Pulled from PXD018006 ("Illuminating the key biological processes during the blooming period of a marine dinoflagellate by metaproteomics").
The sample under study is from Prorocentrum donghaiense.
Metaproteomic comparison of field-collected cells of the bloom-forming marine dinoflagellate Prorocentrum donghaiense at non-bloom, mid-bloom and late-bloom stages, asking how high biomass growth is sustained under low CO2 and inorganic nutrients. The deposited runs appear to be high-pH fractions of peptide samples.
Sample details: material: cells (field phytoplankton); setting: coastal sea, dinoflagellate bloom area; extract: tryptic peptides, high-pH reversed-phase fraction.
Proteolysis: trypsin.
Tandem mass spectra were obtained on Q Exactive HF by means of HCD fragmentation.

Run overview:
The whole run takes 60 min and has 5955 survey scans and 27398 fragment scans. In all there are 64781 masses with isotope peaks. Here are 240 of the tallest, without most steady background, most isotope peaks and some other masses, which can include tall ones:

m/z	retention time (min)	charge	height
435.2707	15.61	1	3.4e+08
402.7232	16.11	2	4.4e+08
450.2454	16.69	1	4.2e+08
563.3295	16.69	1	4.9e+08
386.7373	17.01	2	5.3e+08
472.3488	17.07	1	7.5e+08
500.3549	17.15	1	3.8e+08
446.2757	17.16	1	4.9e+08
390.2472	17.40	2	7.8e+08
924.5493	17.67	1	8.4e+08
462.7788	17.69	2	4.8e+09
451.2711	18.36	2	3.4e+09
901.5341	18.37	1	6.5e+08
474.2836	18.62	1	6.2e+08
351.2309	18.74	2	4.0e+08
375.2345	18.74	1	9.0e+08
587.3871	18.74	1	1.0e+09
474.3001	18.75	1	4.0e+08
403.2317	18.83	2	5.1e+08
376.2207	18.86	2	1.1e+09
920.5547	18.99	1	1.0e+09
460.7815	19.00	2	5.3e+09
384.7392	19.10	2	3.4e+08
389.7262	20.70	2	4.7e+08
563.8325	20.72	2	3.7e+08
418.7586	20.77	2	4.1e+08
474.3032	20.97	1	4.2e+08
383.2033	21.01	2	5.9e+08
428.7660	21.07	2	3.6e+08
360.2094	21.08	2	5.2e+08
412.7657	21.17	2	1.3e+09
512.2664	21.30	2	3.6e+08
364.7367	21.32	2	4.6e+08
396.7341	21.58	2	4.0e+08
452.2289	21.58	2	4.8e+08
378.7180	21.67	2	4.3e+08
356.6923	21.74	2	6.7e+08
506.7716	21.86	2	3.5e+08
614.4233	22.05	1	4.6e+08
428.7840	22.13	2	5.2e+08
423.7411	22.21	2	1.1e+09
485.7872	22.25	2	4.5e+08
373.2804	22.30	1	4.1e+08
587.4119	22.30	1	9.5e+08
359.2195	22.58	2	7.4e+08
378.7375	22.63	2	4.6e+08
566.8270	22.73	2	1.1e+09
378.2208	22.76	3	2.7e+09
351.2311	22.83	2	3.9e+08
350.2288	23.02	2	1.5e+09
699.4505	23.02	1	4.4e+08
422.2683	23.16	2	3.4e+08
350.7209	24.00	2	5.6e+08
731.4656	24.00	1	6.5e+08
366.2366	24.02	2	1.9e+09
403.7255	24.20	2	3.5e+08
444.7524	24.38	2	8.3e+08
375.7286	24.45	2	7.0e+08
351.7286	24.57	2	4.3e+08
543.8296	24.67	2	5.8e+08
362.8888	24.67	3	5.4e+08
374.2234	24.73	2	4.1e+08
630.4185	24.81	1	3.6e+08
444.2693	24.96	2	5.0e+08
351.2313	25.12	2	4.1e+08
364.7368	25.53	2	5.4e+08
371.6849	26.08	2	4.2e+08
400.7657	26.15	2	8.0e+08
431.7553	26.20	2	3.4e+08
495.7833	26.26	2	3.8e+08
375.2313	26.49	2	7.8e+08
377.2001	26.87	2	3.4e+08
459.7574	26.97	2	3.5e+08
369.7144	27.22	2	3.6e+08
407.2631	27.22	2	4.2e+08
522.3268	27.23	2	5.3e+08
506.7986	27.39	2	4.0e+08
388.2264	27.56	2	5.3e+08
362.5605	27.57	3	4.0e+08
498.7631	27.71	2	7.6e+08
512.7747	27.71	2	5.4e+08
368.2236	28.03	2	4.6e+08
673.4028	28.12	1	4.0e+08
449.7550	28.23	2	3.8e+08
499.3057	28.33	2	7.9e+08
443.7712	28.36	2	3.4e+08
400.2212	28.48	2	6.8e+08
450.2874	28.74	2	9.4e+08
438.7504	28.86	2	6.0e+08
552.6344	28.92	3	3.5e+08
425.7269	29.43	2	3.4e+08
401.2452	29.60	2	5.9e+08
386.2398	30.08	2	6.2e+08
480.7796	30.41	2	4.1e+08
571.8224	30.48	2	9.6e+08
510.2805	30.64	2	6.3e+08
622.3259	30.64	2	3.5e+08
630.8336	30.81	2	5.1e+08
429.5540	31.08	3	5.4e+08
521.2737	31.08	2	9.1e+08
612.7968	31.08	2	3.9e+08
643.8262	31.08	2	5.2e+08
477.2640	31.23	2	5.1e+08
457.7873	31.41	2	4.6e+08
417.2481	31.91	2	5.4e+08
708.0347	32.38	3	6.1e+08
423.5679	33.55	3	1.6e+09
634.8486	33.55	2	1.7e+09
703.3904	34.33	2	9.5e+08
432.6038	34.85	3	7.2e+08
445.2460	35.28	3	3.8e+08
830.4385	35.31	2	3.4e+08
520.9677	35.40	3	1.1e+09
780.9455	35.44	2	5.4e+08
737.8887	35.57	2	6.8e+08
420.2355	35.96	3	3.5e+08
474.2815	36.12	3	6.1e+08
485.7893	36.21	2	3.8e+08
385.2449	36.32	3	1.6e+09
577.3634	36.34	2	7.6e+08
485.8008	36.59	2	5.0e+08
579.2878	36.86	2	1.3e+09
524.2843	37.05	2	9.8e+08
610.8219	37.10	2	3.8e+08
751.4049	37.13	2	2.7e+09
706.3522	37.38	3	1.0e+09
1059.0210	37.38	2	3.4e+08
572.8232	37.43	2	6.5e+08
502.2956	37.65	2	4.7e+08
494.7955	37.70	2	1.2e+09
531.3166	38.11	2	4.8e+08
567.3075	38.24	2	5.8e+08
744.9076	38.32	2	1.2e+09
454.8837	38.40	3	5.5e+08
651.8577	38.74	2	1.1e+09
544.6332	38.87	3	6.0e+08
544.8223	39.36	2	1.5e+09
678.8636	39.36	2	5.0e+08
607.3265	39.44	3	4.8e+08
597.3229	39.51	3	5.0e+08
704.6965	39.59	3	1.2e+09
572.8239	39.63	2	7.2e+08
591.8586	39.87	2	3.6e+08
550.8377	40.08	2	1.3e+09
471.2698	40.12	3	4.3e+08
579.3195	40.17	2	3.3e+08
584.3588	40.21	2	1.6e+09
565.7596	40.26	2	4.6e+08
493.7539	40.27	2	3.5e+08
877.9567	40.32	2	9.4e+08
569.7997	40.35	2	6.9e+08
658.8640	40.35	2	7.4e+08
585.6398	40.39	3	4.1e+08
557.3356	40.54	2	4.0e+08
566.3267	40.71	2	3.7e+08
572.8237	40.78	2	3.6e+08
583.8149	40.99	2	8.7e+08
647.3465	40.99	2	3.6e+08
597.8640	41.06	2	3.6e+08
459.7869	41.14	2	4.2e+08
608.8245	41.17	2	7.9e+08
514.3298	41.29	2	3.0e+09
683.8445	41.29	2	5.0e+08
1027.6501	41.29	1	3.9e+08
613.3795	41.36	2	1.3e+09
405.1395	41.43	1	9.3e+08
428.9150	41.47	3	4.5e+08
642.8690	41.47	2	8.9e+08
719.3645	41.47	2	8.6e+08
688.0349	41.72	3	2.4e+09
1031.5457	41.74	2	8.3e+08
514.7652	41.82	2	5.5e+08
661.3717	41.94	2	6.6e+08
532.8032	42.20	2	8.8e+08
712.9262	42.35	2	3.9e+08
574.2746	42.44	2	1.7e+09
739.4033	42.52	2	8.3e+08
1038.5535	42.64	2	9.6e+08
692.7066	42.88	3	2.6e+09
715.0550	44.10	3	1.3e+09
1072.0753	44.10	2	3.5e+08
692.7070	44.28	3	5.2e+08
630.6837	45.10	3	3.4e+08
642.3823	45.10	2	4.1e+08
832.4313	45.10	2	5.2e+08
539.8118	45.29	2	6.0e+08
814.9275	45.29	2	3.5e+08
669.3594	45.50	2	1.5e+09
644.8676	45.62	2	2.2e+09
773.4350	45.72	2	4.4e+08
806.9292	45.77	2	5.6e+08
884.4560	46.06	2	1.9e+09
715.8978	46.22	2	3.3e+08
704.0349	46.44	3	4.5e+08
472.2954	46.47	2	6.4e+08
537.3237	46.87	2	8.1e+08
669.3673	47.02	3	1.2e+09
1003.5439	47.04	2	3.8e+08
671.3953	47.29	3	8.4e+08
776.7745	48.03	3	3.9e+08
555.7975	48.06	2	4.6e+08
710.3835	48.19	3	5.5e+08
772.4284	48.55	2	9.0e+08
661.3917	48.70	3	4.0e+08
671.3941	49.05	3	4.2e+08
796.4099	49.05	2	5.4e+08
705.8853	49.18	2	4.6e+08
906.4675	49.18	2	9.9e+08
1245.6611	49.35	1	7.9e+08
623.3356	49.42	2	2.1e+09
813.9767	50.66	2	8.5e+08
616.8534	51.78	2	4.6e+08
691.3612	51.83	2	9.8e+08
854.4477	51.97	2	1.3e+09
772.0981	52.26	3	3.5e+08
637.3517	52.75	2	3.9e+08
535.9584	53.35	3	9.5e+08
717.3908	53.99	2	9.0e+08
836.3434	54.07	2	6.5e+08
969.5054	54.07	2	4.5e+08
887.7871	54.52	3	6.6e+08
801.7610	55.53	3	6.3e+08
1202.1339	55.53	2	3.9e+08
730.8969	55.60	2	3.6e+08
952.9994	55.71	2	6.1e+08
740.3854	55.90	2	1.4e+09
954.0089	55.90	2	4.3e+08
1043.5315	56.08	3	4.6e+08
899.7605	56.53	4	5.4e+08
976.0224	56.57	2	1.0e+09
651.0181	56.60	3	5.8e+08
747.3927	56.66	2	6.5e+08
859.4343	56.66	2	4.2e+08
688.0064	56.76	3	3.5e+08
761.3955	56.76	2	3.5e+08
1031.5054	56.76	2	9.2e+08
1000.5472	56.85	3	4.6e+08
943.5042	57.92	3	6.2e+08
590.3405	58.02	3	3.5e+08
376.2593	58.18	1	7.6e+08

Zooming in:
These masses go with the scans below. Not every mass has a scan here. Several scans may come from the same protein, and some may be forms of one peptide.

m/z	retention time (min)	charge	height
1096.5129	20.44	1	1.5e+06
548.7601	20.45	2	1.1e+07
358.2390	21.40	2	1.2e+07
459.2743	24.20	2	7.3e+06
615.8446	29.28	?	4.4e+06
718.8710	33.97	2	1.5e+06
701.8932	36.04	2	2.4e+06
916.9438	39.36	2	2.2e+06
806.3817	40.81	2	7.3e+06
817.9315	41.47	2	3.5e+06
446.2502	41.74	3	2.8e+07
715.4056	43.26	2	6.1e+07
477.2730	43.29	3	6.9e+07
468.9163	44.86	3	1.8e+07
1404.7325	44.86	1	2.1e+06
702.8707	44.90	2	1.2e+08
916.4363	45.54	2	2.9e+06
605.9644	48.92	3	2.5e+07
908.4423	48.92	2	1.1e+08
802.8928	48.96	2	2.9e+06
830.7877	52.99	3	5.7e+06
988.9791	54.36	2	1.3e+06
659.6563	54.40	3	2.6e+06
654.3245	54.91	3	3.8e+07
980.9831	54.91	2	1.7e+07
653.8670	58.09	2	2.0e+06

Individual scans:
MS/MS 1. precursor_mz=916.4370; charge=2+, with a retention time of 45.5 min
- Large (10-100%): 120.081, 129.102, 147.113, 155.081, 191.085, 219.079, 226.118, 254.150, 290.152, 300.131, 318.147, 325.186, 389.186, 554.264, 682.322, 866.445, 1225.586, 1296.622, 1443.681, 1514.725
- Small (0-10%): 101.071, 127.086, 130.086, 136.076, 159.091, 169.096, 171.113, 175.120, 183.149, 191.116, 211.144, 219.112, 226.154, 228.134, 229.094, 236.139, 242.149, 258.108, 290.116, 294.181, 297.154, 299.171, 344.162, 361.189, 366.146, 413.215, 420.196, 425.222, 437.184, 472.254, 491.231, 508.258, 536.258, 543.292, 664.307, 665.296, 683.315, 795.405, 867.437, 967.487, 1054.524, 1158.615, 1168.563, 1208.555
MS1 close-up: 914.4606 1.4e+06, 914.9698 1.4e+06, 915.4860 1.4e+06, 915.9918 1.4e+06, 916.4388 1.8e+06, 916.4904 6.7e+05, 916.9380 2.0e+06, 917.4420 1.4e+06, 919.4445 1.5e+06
What each peak is: 147.113 = y1 +K; 294.181 = y2 +F; 425.222 = y3 +M; 554.264 = y4 +E; 682.322 = y5 +Q; 795.405 = y6 +I; 866.445 = y7 +A; 967.487 = y8 +T; 1054.524 = y9 +S; 1168.563 = y10 +N; 1225.586 = y11 +G; 1296.622 = y12 +A; 1443.681 = y13 +F; 1514.725 = y14 +A; 219.079 = b2 +M[+15.9949]A; 318.147 = b3 +V; 389.186 = b4 +A; 536.258 = b5 +F; 664.307 = b7 +AG; 129.102 = y1-H2O; 130.086 = y1-NH3; 665.296 = y5-NH3; 1208.555 = y11-NH3; 155.081 = b2-CH4SO; 254.150 = b3-CH4SO; 325.186 = b4-CH4SO; 472.254 = b5-CH4SO; 543.292 = b6-CH4SO; 191.085 = a2; 290.152 = a3; 361.189 = a4; 508.258 = a5; 171.113 = int AV; 191.116 = int AF-CO; 219.112 = int AF; 242.149 = int IQ; 258.108 = int QE; 101.071 = imm(Q); 120.081 = imm(F)
Assignment: M[+15.9949]AVAFAGNSTAIQEMFK, probability 99%

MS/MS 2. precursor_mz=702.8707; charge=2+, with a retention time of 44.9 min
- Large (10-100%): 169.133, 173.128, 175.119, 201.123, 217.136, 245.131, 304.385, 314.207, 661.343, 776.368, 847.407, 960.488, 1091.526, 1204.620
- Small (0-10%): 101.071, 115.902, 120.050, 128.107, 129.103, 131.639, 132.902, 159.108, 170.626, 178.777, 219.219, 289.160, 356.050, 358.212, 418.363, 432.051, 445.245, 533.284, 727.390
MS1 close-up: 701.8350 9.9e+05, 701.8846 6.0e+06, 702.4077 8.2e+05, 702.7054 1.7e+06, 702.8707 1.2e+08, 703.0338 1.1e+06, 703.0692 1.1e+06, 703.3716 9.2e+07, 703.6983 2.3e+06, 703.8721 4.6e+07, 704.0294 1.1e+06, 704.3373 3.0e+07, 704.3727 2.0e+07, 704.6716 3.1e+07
What each peak is: 175.119 = y1 +R; 289.160 = y2 +N; 533.284 = y4 +MI; 661.343 = y5 +Q; 776.368 = y6 +D; 847.407 = y7 +A; 960.488 = y8 +L; 1091.526 = y9 +M; 1204.620 = y10 +L; 201.123 = b2 +TV; 314.207 = b3 +L; 445.245 = b4 +M; 173.128 = a2; 217.136 = int LM-CO; 245.131 = int LM; 358.212 = int LML; 101.071 = imm(Q)
Assignment: TVLMLADQMINR, probability 99%

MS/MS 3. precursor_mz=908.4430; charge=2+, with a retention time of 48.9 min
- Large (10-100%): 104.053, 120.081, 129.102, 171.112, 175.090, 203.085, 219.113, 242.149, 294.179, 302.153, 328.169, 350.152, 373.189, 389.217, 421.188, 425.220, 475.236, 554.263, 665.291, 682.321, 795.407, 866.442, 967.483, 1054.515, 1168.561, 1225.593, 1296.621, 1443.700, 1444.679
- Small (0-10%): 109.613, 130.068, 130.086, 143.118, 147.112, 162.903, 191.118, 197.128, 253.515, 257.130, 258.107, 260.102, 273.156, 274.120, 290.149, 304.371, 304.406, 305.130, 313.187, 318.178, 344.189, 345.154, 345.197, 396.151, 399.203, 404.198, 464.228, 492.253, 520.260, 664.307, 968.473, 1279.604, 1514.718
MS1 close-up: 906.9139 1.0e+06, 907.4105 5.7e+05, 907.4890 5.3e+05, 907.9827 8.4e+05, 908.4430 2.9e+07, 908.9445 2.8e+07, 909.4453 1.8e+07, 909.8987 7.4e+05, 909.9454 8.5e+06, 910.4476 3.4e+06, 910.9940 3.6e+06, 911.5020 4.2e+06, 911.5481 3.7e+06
Relative to scan 1, this peptide measures about 15.99 Da lighter. Shared peaks include that scan's y7, y8, y9, y10, y11, y12, y13 and y14. Moved by the same mass: that scan's b2 to 203.085, b3 to 302.153, b4 to 373.189, b5 to 520.260.
What each peak is: 147.112 = y1 +K; 294.179 = y2 +F; 425.220 = y3 +M; 554.263 = y4 +E; 682.321 = y5 +Q; 795.407 = y6 +I; 866.442 = y7 +A; 967.483 = y8 +T; 1054.515 = y9 +S; 1168.561 = y10 +N; 1225.593 = y11 +G; 1296.621 = y12 +A; 1443.700 = y13 +F; 1514.718 = y14 +A; 203.085 = b2 +MA; 302.153 = b3 +V; 373.189 = b4 +A; 520.260 = b5 +F; 129.102 = y1-H2O; 130.086 = y1-NH3; 664.307 = y5-H2O; 665.291 = y5-NH3; 475.236 = y8-H2O²⁺; 1279.604 = y12-NH3; 175.090 = a2; 345.197 = a4; 143.118 = int AV-CO; 171.112 = int AV; 191.118 = int AF-CO; 219.113 = int AF; 242.149 = int IQ; 258.107 = int QE; 290.149 = int AFA; 313.187 = int AIQ; 318.178 = int VAF; 389.217 = int AVAF; 104.053 = imm(M); 120.081 = imm(F)
Assignment: MAVAFAGNSTAIQEMFK, probability 99%

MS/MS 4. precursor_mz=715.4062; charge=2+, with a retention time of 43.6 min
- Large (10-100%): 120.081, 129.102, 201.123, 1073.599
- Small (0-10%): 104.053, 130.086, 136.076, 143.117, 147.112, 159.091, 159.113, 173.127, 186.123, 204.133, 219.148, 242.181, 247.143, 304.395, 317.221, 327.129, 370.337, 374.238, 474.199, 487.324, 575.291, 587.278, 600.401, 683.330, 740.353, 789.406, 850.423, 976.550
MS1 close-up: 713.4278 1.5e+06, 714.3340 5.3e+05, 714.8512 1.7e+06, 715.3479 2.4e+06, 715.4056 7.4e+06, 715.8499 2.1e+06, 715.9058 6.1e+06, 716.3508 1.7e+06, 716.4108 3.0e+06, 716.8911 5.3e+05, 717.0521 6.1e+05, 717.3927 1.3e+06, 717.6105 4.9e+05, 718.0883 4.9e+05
What each peak is: 147.112 = y1 +K; 204.133 = y2 +G; 317.221 = y3 +L; 374.238 = y4 +G; 487.324 = y5 +I; 600.401 = y6 +L; 976.550 = y9 +DNF; 1073.599 = y10 +P; 683.330 = b6; 129.102 = y1-H2O; 130.086 = y1-NH3; 186.123 = y2-H2O; 201.123 = a2; 327.129 = int PDN; 474.199 = int PDNF; 587.278 = int PDNFL; 120.081 = imm(F)
Assignment: DIKPDNFLIGLGK, probability 99%

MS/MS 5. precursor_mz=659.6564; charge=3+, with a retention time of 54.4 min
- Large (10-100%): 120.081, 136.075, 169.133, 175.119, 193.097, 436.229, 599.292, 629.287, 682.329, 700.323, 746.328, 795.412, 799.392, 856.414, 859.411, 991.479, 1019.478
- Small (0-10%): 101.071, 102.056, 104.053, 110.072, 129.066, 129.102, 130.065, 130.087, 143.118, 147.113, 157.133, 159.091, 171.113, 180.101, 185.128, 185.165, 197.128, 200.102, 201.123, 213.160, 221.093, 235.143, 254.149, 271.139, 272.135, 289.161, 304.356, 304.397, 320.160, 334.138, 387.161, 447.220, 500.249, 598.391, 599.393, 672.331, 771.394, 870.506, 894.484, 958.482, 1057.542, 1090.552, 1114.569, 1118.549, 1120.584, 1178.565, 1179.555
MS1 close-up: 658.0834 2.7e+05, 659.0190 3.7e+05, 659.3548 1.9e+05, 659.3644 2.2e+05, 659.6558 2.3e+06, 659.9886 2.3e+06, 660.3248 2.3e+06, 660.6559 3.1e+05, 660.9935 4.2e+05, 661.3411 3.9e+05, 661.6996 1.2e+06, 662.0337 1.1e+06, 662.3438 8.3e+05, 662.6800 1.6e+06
What each peak is: 175.119 = y1 +R; 289.161 = y2 +N; 436.229 = y3 +F; 599.292 = y4 +Y; 746.328 = y5 +M[+15.9949]; 859.411 = y6 +L; 958.482 = y7 +V; 1178.565 = y9 +GY; 272.135 = b2 +RD; 387.161 = b3 +D; 500.249 = b4 +L; 629.287 = b5 +E; 700.323 = b6 +A; 799.392 = b7 +V; 856.414 = b8 +G; 1019.478 = b9 +Y; 1118.549 = b10 +V; 682.329 = y5-CH4SO; 795.412 = y6-CH4SO; 894.484 = y7-CH4SO; 1057.542 = y8-CH4SO; 1114.569 = y9-CH4SO; 672.331 = a6; 771.394 = a7; 991.479 = a9; 1090.552 = a10; 143.118 = int AV-CO; 171.113 = int AV; 185.165 = int VL-CO; 193.097 = int GY-CO; 213.160 = int VL; 221.093 = int GY; 320.160 = int VGY; 102.056 = imm(E); 104.053 = imm(M); 120.081 = imm(F); 136.075 = imm(Y)
Assignment: RDDLEAVGYVLM[+15.9949]YFNR, probability 99%

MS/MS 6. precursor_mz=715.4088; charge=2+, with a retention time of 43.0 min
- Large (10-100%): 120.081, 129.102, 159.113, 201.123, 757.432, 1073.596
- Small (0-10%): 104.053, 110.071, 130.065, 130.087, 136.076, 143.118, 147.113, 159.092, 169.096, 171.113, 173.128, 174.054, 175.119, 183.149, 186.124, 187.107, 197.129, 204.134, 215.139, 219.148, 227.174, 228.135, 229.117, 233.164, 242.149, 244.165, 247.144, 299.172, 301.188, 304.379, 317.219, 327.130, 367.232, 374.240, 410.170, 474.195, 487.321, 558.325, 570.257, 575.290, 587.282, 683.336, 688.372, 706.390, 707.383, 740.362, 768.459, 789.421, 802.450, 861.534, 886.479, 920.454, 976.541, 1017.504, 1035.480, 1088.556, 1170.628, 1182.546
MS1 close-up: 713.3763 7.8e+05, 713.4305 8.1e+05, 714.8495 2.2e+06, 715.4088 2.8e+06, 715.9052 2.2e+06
The same precursor as scan 4. The peaks in common include that scan's b6, y1, y2, y3, y4, y5, y9 and y10.
What each peak is: 147.113 = y1 +K; 204.134 = y2 +G; 317.219 = y3 +L; 374.240 = y4 +G; 487.321 = y5 +I; 976.541 = y9; 1073.596 = y10 +P; 229.117 = b2 +DI; 683.336 = b6; 129.102 = y1-H2O; 130.087 = y1-NH3; 186.124 = y2-H2O; 187.107 = y2-NH3; 201.123 = a2; 706.390 = precursor-H2O²⁺; 228.135 = int GLG; 327.130 = int PDN; 474.195 = int PDNF; 587.282 = int PDNFL; 120.081 = imm(F)
Assignment: DIKPDNFLIGLGK, probability 99%

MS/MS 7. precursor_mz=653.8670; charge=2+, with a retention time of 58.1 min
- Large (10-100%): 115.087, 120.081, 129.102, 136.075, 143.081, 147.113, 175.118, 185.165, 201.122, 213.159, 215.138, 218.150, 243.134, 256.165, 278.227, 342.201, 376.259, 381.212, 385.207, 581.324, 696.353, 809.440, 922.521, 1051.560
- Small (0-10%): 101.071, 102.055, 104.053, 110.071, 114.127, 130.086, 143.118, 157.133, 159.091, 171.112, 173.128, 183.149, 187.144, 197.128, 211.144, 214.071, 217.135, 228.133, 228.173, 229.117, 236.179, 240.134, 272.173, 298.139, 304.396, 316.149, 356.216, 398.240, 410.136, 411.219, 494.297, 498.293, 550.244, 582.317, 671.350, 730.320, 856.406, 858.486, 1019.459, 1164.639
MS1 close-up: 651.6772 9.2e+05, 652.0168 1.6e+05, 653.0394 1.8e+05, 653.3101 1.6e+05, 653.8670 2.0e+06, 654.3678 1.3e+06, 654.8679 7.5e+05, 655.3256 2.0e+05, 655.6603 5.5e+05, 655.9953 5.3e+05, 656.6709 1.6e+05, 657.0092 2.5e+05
What each peak is: 147.113 = y1 +K; 218.150 = y2 +A; 381.212 = y3 +Y; 494.297 = y4 +L; 581.324 = y5 +S; 696.353 = y6 +D; 809.440 = y7 +L; 922.521 = y8 +L; 1051.560 = y9 +E; 1164.639 = y10 +L; 143.081 = b1 +[+43.0058]-V; 256.165 = b2 +L; 385.207 = b3 +E; 498.293 = b4 +L; 129.102 = y1-H2O; 130.086 = y1-NH3; 201.122 = y2-NH3; 115.087 = a1; 228.173 = a2; 215.138 = int LE-CO; 229.117 = int LD; 243.134 = int LE; 298.139 = int LDS-H2O; 316.149 = int LDS; 342.201 = int LLD; 356.216 = int LEL; 102.055 = imm(E); 136.075 = imm(Y)
Assignment: [+43.0058]-VLELLDSLYAK, probability 90%

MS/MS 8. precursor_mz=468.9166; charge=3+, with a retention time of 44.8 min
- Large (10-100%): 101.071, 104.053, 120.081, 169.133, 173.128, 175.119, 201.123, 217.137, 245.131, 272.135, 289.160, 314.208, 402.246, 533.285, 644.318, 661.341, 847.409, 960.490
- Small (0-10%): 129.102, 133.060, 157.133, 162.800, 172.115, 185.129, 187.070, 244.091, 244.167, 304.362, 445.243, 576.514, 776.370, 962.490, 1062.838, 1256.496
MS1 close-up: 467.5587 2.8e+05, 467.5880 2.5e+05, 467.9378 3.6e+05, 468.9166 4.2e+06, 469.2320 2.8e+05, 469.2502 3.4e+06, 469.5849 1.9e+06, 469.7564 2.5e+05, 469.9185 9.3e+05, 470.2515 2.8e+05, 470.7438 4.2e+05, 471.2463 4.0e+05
Same neutral mass as scan 2, at another charge and at about the same time. Shared peaks include scan 2's b4, y1, y2, y4, y5, y6, y7 and y8.
What each peak is: 175.119 = y1 +R; 289.160 = y2 +N; 402.246 = y3 +I; 533.285 = y4 +M; 661.341 = y5 +Q; 776.370 = y6 +D; 847.409 = y7 +A; 960.490 = y8 +L; 201.123 = b2 +TV; 314.208 = b3 +L; 445.243 = b4 +M; 272.135 = y2-NH3; 644.318 = y5-NH3; 173.128 = a2; 157.133 = int LA-CO; 185.129 = int LA; 187.070 = int AD; 217.137 = int LM-CO; 244.091 = int DQ; 245.131 = int LM; 101.071 = imm(Q); 104.053 = imm(M)
Assignment: TVLMLADQMINR, probability 99%

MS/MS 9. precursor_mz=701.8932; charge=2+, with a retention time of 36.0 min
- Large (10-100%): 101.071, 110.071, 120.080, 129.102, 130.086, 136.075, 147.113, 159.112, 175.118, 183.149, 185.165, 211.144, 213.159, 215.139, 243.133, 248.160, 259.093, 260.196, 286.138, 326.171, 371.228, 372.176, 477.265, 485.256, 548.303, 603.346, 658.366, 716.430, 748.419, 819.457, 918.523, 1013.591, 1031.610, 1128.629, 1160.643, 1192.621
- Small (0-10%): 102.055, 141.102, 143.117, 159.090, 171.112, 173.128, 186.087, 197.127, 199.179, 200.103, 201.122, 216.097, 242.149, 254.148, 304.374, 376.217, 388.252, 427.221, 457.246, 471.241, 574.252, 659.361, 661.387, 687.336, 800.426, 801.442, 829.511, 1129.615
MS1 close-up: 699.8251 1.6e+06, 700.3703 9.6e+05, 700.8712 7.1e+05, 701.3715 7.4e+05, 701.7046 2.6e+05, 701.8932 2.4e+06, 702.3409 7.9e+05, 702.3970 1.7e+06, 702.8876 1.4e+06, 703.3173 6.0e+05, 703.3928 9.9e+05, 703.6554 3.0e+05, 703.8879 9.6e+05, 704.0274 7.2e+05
What each peak is: 147.113 = y1 +K; 248.160 = y2 +T; 376.217 = y3 +Q; 477.265 = y4 +T; 548.303 = y5 +A; 661.387 = y6 +I; 748.419 = y7 +S; 819.457 = y8 +A; 918.523 = y9 +V; 1031.610 = y10 +L; 1160.643 = y11 +E; 243.133 = b2 +IE; 372.176 = b3 +E; 485.256 = b4 +L; 129.102 = y1-H2O; 130.086 = y1-NH3; 801.442 = y8-H2O; 1013.591 = y10-H2O; 215.139 = a2; 143.117 = int VA-CO; 171.112 = int VA; 173.128 = int SI-CO; 185.165 = int LV-CO; 201.122 = int SI; 213.159 = int LV; 259.093 = int EE; 371.228 = int LVAS; 471.241 = int EELV; 101.071 = imm(Q); 102.055 = imm(E)
Assignment: IEELVASIATQTK, probability 99%

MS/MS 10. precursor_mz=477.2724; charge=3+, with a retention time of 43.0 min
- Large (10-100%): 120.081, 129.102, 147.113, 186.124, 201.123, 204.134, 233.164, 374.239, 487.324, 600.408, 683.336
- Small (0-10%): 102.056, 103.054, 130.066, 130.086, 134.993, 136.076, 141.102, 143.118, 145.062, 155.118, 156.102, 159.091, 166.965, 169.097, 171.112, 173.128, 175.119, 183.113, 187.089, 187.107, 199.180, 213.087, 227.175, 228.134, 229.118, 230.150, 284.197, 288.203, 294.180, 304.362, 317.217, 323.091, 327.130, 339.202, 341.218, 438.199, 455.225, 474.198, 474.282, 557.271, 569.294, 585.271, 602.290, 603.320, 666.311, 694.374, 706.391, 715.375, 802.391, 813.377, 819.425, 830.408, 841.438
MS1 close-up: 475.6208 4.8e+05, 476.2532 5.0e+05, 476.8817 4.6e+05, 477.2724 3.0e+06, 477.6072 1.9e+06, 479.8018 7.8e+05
The same neutral mass as scan 4, in a different charge state. Recurring here: that scan's b6, y1, y2, y3, y4, y5 and y6.
What each peak is: 147.113 = y1 +K; 204.134 = y2 +G; 317.217 = y3 +L; 374.239 = y4 +G; 487.324 = y5 +I; 600.408 = y6 +L; 229.118 = b2 +DI; 569.294 = b5 +KPD; 683.336 = b6 +N; 830.408 = b7 +F; 129.102 = y1-H2O; 130.086 = y1-NH3; 186.124 = y2-H2O; 187.107 = y2-NH3; 339.202 = b3-H2O; 666.311 = b6-NH3; 813.377 = b7-NH3; 201.123 = a2; 143.118 = int IG-CO; 171.112 = int IG; 199.180 = int LI-CO; 213.087 = int PD; 227.175 = int LI; 228.134 = int GLG; 284.197 = int LIG; 327.130 = int PDN; 341.218 = int IGLG; 455.225 = int KPDN; 474.198 = int PDNF; 120.081 = imm(F)
Assignment: DIKPDNFLIGLGK, probability 99%

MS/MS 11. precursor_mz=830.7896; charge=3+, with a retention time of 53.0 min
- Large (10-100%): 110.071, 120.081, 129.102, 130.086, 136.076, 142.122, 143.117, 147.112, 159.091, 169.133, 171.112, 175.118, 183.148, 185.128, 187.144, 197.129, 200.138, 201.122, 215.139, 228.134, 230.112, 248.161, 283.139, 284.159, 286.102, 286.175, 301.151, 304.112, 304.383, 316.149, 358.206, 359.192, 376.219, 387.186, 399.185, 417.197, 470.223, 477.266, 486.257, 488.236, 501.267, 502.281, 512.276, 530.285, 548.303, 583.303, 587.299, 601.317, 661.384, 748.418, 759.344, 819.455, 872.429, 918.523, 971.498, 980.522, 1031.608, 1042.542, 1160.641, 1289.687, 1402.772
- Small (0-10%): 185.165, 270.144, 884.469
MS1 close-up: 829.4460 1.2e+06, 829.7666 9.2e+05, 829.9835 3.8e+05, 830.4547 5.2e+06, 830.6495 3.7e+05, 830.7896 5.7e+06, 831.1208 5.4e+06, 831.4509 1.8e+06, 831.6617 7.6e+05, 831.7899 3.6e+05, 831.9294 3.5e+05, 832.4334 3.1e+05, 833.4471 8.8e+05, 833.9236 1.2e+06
What each peak is: 147.112 = y1 +K; 248.161 = y2 +T; 376.219 = y3 +Q; 477.266 = y4 +T; 548.303 = y5 +A; 661.384 = y6 +I; 748.418 = y7 +S; 819.455 = y8 +A; 918.523 = y9 +V; 1031.608 = y10 +L; 1160.641 = y11 +E; 1289.687 = y12 +E; 1402.772 = y13 +I; 201.122 = b2 +LS; 587.299 = b6; 129.102 = y1-H2O; 130.086 = y1-NH3; 358.206 = y3-H2O; 359.192 = y3-NH3; 530.285 = y5-H2O; 270.144 = b3-H2O; 283.139 = int ATQ-H2O; 286.175 = int IAT; 301.151 = int ATQ; 316.149 = int SDI; 387.186 = int SDIA
Assignment: LSSDIAVSEGKIEELVASIATQTK isolated at M+1, probability 99%

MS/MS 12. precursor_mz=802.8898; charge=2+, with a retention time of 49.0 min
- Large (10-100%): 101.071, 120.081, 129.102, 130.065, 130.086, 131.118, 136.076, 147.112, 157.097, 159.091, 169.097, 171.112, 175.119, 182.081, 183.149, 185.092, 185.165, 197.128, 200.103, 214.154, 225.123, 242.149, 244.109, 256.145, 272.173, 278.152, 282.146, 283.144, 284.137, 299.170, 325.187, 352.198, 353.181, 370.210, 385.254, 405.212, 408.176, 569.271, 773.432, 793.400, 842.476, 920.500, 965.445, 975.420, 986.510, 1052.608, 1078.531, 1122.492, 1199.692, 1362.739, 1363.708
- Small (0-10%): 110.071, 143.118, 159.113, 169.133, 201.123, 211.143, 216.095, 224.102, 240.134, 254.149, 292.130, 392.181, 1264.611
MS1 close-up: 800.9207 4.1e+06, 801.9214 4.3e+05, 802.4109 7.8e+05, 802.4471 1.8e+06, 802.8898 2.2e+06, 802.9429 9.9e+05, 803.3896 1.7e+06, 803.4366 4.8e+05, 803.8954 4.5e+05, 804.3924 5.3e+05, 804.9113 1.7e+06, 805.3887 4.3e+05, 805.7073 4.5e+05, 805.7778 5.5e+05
What each peak is: 147.112 = y1 +K; 278.152 = y2 +M; 569.271 = y4 +YQ; 975.420 = y8; 1122.492 = y9 +F; 242.149 = b2 +QL; 299.170 = b3 +G; 370.210 = b4 +A; 129.102 = y1-H2O; 130.086 = y1-NH3; 225.123 = b2-NH3; 282.146 = b3-NH3; 352.198 = b4-H2O; 353.181 = b4-NH3; 101.071 = a1; 214.154 = a2; 292.130 = int FGS; 405.212 = int IFGS; 120.081 = imm(F); 136.076 = imm(Y)
Assignment: QLGAIFGSFDYQMK, probability 99%

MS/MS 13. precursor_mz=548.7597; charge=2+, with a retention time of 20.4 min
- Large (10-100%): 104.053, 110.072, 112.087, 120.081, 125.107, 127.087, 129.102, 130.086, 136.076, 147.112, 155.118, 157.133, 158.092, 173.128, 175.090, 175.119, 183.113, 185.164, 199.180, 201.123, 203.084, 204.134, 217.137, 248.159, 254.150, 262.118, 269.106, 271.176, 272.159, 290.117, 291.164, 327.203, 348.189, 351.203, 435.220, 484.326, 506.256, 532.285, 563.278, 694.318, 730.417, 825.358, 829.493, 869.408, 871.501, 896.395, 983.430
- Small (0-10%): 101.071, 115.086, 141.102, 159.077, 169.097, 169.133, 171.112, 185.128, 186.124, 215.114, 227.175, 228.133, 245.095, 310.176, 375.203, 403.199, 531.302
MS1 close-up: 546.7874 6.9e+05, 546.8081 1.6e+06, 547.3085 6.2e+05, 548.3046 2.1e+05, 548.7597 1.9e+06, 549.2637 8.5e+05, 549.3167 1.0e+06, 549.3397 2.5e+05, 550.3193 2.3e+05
What each peak is: 147.112 = y1 +K; 204.134 = y2 +G; 291.164 = y3 +S; 348.189 = y4 +G; 435.220 = y5 +S; 506.256 = y6 +A; 563.278 = y7 +G; 694.318 = y8 +M; 825.358 = y9 +M; 896.395 = y10 +A; 983.430 = y11 +S; 201.123 = b2 +LS; 272.159 = b3 +A; 403.199 = b4 +M; 129.102 = y1-H2O; 130.086 = y1-NH3; 186.124 = y2-H2O; 183.113 = b2-H2O; 254.150 = b3-H2O; 173.128 = a2; 375.203 = a4; 159.077 = int SA; 175.090 = int AM-CO; 203.084 = int AM; 290.117 = int SAM; 104.053 = imm(M)
Assignment: LSAMMGASGSGK, probability 99%

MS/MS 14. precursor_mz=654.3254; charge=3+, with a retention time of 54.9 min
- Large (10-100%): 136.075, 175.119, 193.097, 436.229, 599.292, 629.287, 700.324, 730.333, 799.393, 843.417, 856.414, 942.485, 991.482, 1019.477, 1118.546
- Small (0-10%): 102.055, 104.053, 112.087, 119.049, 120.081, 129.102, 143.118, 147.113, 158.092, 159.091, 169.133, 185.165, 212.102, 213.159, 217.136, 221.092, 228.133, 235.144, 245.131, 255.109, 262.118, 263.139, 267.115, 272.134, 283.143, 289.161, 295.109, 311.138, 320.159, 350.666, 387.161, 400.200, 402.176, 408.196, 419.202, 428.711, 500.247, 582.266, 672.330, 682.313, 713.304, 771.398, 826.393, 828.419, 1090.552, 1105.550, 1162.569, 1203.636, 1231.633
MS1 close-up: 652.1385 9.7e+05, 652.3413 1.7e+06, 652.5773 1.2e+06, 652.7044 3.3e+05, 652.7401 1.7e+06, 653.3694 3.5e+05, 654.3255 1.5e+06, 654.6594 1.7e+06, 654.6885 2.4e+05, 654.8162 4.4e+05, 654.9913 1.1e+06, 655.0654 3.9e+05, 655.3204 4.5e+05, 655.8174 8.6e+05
Compared with scan 5, the neutral mass is about 15.99 Da lighter. Recurring here: that scan's b7, b8, b9, b10, y1, y2, y3 and y4. Moved by the same mass: scan 5's y5 to 730.333, y6 to 843.417, y7 to 942.485, y9 to 1162.569.
What each peak is: 175.119 = y1 +R; 289.161 = y2 +N; 436.229 = y3 +F; 599.292 = y4 +Y; 730.333 = y5 +M; 843.417 = y6 +L; 942.485 = y7 +V; 1105.550 = y8 +Y; 1162.569 = y9 +G; 272.134 = b2 +RD; 387.161 = b3 +D; 500.247 = b4 +L; 629.287 = b5 +E; 700.324 = b6 +A; 350.666 = b6²⁺; 799.393 = b7 +V; 400.200 = b7²⁺; 856.414 = b8 +G; 428.711 = b8²⁺; 1019.477 = b9 +Y; 1118.546 = b10 +V; 1231.633 = b11 +L; 158.092 = y1-NH3; 419.202 = y3-NH3; 582.266 = y4-NH3; 713.304 = y5-NH3; 826.393 = y6-NH3; 255.109 = b2-NH3; 682.313 = b6-H2O; 672.330 = a6; 771.398 = a7; 828.419 = a8; 991.482 = a9; 1090.552 = a10; 1203.636 = a11; 185.165 = int VL-CO; 193.097 = int GY-CO; 213.159 = int VL; 217.136 = int LM-CO; 221.092 = int GY; 228.133 = int AVG; 235.144 = int YV-CO; 245.131 = int LM; 262.118 = int FN; 263.139 = int YV; 267.115 = int MY-CO; 283.143 = int YF-CO; 295.109 = int MY; 311.138 = int YF; 320.159 = int VGY; 408.196 = int LMY; 102.055 = imm(E); 104.053 = imm(M); 112.087 = imm(R-NH3); 120.081 = imm(F); 136.075 = imm(Y)
Assignment: RDDLEAVGYVLMYFNR, probability 99%

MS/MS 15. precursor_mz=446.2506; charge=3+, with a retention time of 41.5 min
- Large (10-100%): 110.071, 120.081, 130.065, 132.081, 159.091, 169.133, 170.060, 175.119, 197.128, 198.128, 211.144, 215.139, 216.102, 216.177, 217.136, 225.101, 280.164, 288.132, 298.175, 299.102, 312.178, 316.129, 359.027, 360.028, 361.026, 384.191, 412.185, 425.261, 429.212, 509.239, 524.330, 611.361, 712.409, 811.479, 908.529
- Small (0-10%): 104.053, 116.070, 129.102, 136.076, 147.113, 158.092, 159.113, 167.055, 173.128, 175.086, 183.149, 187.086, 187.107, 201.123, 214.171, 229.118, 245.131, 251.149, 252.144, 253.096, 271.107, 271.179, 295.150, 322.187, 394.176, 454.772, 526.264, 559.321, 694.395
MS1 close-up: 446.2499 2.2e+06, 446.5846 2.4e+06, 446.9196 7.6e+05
What each peak is: 175.119 = y1 +R; 312.178 = y2 +H; 425.261 = y3 +L; 524.330 = y4 +V; 611.361 = y5 +S; 712.409 = y6 +T; 811.479 = y7 +V; 908.529 = y8 +P; 454.772 = y8²⁺; 316.129 = b2 +WE; 429.212 = b3 +L; 526.264 = b4 +P; 158.092 = y1-NH3; 295.150 = y2-NH3; 694.395 = y6-H2O; 288.132 = a2; 159.113 = int SV-CO; 169.133 = int PV-CO; 173.128 = int VT-CO; 183.149 = int LP-CO; 187.107 = int SV; 197.128 = int PV; 201.123 = int VT; 211.144 = int LP; 251.149 = int LH; 280.164 = int PVT-H2O; 298.175 = int PVT; 110.071 = imm(H); 159.091 = imm(W)
Assignment: WELPVTSVLHR, probability 99%

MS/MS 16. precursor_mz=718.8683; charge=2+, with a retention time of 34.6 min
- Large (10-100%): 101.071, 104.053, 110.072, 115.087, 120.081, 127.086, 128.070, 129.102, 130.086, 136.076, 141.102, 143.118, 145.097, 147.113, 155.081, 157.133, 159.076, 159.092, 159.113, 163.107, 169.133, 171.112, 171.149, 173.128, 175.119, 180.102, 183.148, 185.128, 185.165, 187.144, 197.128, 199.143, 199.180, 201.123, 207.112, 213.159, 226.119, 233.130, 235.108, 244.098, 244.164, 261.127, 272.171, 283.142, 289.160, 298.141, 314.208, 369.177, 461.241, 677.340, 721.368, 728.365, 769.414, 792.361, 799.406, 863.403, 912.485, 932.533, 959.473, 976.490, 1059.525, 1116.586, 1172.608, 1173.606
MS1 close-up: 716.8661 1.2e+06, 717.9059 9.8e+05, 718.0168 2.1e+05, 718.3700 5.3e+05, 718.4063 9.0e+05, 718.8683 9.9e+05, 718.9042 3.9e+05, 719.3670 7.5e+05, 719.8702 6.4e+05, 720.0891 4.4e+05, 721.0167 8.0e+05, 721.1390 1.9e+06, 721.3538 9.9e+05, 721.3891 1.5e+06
Against scan 8, this peptide measures about 31.99 Da heavier. Recurring here: that scan's b2, b3, y1 and y2.
What each peak is: 175.119 = y1 +R; 289.160 = y2 +N; 677.340 = y5 +QM[+15.9949]I; 792.361 = y6 +D; 863.403 = y7 +A; 976.490 = y8 +L; 201.123 = b2 +TV; 314.208 = b3 +L; 461.241 = b4 +M[+15.9949]; 728.365 = y6-CH4SO; 799.406 = y7-CH4SO; 912.485 = y8-CH4SO; 959.473 = y8-NH3; 1059.525 = y9-CH4SO; 1172.608 = y10-CH4SO; 173.128 = a2; 101.071 = imm(Q); 104.053 = imm(M); 1173.606 = y10-CH4SO 13C
Assignment: TVLM[+15.9949]LADQM[+15.9949]INR, probability 99%

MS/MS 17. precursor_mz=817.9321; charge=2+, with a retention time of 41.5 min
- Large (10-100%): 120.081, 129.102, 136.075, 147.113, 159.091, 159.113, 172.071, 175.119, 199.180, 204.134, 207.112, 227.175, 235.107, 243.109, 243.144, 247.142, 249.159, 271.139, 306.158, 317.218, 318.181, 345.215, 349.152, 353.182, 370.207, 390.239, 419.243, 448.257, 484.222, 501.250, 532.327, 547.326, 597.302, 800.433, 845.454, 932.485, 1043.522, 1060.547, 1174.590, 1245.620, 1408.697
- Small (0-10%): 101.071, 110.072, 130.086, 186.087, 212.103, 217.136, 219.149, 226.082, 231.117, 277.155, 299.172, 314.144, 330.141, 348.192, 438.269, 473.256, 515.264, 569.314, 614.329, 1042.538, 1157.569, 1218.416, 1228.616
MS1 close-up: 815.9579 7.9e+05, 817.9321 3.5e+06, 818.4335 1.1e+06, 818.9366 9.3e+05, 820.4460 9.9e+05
What each peak is: -
Assignment: none found

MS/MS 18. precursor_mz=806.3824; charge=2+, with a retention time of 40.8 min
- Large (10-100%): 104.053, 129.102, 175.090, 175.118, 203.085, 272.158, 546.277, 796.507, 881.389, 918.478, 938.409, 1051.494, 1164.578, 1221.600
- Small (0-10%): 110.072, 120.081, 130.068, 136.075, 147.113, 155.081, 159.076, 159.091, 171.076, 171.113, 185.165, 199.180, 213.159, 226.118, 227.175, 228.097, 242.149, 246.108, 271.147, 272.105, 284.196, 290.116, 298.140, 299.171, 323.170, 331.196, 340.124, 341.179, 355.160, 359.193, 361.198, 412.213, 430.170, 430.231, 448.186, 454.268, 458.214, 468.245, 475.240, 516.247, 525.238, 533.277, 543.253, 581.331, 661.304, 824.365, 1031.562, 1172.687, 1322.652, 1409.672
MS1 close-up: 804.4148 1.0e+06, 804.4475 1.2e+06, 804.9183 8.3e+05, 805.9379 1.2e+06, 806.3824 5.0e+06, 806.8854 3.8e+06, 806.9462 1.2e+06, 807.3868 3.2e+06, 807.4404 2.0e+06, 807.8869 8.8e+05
What each peak is: 175.118 = y1 +R; 361.198 = y2 +W; 475.240 = y3 +N; 546.277 = y4 +A; 661.304 = y5 +D; 824.365 = y6 +Y; 881.389 = y7 +G; 938.409 = y8 +G; 1051.494 = y9 +L; 1164.578 = y10 +L; 1221.600 = y11 +G; 1322.652 = y12 +T; 1409.672 = y13 +S; 203.085 = b2 +MA; 290.116 = b3 +S; 448.186 = b5 +TG; 458.214 = y3-NH3; 272.105 = b3-H2O; 430.170 = b5-H2O; 543.253 = b6-H2O; 175.090 = a2; 159.076 = int AS; 171.113 = int GL; 199.180 = int LL-CO; 227.175 = int LL; 228.097 = int STG-H2O; 246.108 = int STG; 272.158 = int TGL; 284.196 = int GLL; 359.193 = int STGL; 104.053 = imm(M); 136.075 = imm(Y); 159.091 = imm(W)
Assignment: MASTGLLGGYDANWR, probability 75%

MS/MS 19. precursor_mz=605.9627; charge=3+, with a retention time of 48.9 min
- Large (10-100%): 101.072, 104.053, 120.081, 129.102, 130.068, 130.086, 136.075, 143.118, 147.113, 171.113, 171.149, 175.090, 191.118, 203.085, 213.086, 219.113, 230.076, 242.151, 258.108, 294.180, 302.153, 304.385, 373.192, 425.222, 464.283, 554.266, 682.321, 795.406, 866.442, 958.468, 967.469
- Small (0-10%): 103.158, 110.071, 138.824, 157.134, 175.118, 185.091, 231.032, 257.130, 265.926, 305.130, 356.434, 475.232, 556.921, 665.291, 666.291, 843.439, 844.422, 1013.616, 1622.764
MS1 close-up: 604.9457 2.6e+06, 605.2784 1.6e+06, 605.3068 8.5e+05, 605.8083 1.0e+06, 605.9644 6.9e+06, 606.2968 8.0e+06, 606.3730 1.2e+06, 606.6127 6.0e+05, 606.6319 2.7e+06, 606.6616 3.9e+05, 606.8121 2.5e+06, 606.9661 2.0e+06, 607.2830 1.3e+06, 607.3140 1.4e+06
The same neutral mass as scan 3, in a different charge state and at about the same time. Shared peaks include that scan's b4, y1, y2, y3, y4, y5, y6 and y7.
What each peak is: 147.113 = y1 +K; 294.180 = y2 +F; 425.222 = y3 +M; 554.266 = y4 +E; 682.321 = y5 +Q; 795.406 = y6 +I; 866.442 = y7 +A; 203.085 = b2 +MA; 302.153 = b3 +V; 373.192 = b4 +A; 129.102 = y1-H2O; 130.086 = y1-NH3; 665.291 = y5-NH3; 175.090 = a2; 143.118 = int AV-CO; 171.113 = int AV; 191.118 = int AF-CO; 219.113 = int AF; 242.151 = int IQ; 258.108 = int QE; 101.072 = imm(Q); 104.053 = imm(M); 120.081 = imm(F)
Assignment: MAVAFAGNSTAIQEMFK, probability 99%

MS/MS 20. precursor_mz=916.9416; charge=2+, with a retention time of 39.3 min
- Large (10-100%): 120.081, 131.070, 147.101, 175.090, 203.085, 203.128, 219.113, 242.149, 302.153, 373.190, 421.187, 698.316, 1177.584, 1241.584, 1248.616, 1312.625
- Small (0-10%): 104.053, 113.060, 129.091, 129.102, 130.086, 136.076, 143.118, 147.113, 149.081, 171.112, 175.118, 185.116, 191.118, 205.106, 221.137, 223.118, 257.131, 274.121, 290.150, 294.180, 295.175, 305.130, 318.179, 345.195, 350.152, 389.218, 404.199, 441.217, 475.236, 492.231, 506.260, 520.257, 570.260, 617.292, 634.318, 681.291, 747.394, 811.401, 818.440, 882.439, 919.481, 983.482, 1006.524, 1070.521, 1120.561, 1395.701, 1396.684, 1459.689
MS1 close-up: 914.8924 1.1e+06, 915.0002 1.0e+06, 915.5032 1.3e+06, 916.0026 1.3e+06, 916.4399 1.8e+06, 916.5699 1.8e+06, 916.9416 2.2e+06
What each peak is: 147.113 = y1 +K; 294.180 = y2 +F; 441.217 = y3 +M[+15.9949]; 570.260 = y4 +E; 698.316 = y5 +Q; 811.401 = y6 +I; 882.439 = y7 +A; 983.482 = y8 +T; 1070.521 = y9 +S; 1241.584 = y11 +GN; 1312.625 = y12 +A; 1459.689 = y13 +F; 203.085 = b2 +MA; 302.153 = b3 +V; 373.190 = b4 +A; 520.257 = b5 +F; 129.102 = y1-H2O; 130.086 = y1-NH3; 506.260 = y4-CH4SO; 634.318 = y5-CH4SO; 681.291 = y5-NH3; 818.440 = y7-CH4SO; 919.481 = y8-CH4SO; 1006.524 = y9-CH4SO; 1120.561 = y10-CH4SO; 1177.584 = y11-CH4SO; 1248.616 = y12-CH4SO; 175.090 = a2; 345.195 = a4; 143.118 = int AV-CO; 171.112 = int AV; 191.118 = int AF-CO; 219.113 = int AF; 242.149 = int IQ; 290.150 = int AFA; 318.179 = int VAF; 389.218 = int AVAF; 104.053 = imm(M); 120.081 = imm(F)
Assignment: MAVAFAGNSTAIQEM[+15.9949]FK isolated at M+1, probability 99%

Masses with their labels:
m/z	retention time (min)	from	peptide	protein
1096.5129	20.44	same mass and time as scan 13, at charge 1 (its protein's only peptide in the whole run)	LSAMMGASGSGK	ABC transporter domain-containing protein (A0ABN9V2J8) (rests on one peptide)
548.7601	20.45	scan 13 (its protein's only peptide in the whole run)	LSAMMGASGSGK	ABC transporter domain-containing protein (A0ABN9V2J8) (rests on one peptide)
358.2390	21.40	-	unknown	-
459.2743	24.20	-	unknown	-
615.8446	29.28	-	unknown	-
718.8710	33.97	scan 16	TVLM[+15.9949]LADQM[+15.9949]INR	Casein kinase I (A0ABN9RI83)
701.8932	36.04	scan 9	IEELVASIATQTK	Uncharacterized protein (A0ABN9XTJ8)
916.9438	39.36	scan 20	MAVAFAGNSTAIQEM[+15.9949]FK isolated at M+1	Tubulin alpha chain (A0ABN9QL57)
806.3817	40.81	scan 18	MASTGLLGGYDANWR (uncertain)	-
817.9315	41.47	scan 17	unknown	-
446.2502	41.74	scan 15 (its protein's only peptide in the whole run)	WELPVTSVLHR	Mitochondrial import inner membrane translocase subunit TIM50 (A0ABN9TLU0) (rests on one peptide)
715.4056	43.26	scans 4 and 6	DIKPDNFLIGLGK	Casein kinase I (A0ABN9RI83)
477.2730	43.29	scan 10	DIKPDNFLIGLGK	Casein kinase I (A0ABN9RI83)
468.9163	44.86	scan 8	TVLMLADQMINR	Casein kinase I (A0ABN9RI83)
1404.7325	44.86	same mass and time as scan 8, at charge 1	TVLMLADQMINR	Casein kinase I (A0ABN9RI83)
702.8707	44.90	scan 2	TVLMLADQMINR	Casein kinase I (A0ABN9RI83)
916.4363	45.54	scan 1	M[+15.9949]AVAFAGNSTAIQEMFK	Tubulin alpha chain (A0ABN9QL57)
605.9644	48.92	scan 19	MAVAFAGNSTAIQEMFK	Tubulin alpha chain (A0ABN9QL57)
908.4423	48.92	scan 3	MAVAFAGNSTAIQEMFK	Tubulin alpha chain (A0ABN9QL57)
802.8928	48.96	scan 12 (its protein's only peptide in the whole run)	QLGAIFGSFDYQMK	Uncharacterized protein (A0ABN9TDQ5) (rests on one peptide)
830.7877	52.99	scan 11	LSSDIAVSEGKIEELVASIATQTK isolated at M+1	Uncharacterized protein (A0ABN9XTJ8)
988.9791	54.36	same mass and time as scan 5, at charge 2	RDDLEAVGYVLM[+15.9949]YFNR	a variant or close relative of Casein kinase I (A0ABN9RI83)
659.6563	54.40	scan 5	RDDLEAVGYVLM[+15.9949]YFNR	a variant or close relative of Casein kinase I (A0ABN9RI83)
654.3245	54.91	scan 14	RDDLEAVGYVLMYFNR	a variant or close relative of Casein kinase I (A0ABN9RI83)
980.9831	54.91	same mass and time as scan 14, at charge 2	RDDLEAVGYVLMYFNR	a variant or close relative of Casein kinase I (A0ABN9RI83)
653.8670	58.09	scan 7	[+43.0058]-VLELLDSLYAK	Uncharacterized protein (A0ABN9XTJ8)

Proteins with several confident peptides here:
- Scans 2, 4, 5, 6, 8, 10, 14 and 16: 3 peptides of Casein kinase I (PCOR1329_LOCUS20076, A0ABN9RI83, Prorocentrum cordatum) or of its close relatives.
- Scans 7, 9 and 11: 3 peptides of Uncharacterized protein (PCOR1329_LOCUS79703, A0ABN9XTJ8, Prorocentrum cordatum). These scans cover residues 50-60 and 107-130 of its 731 residues.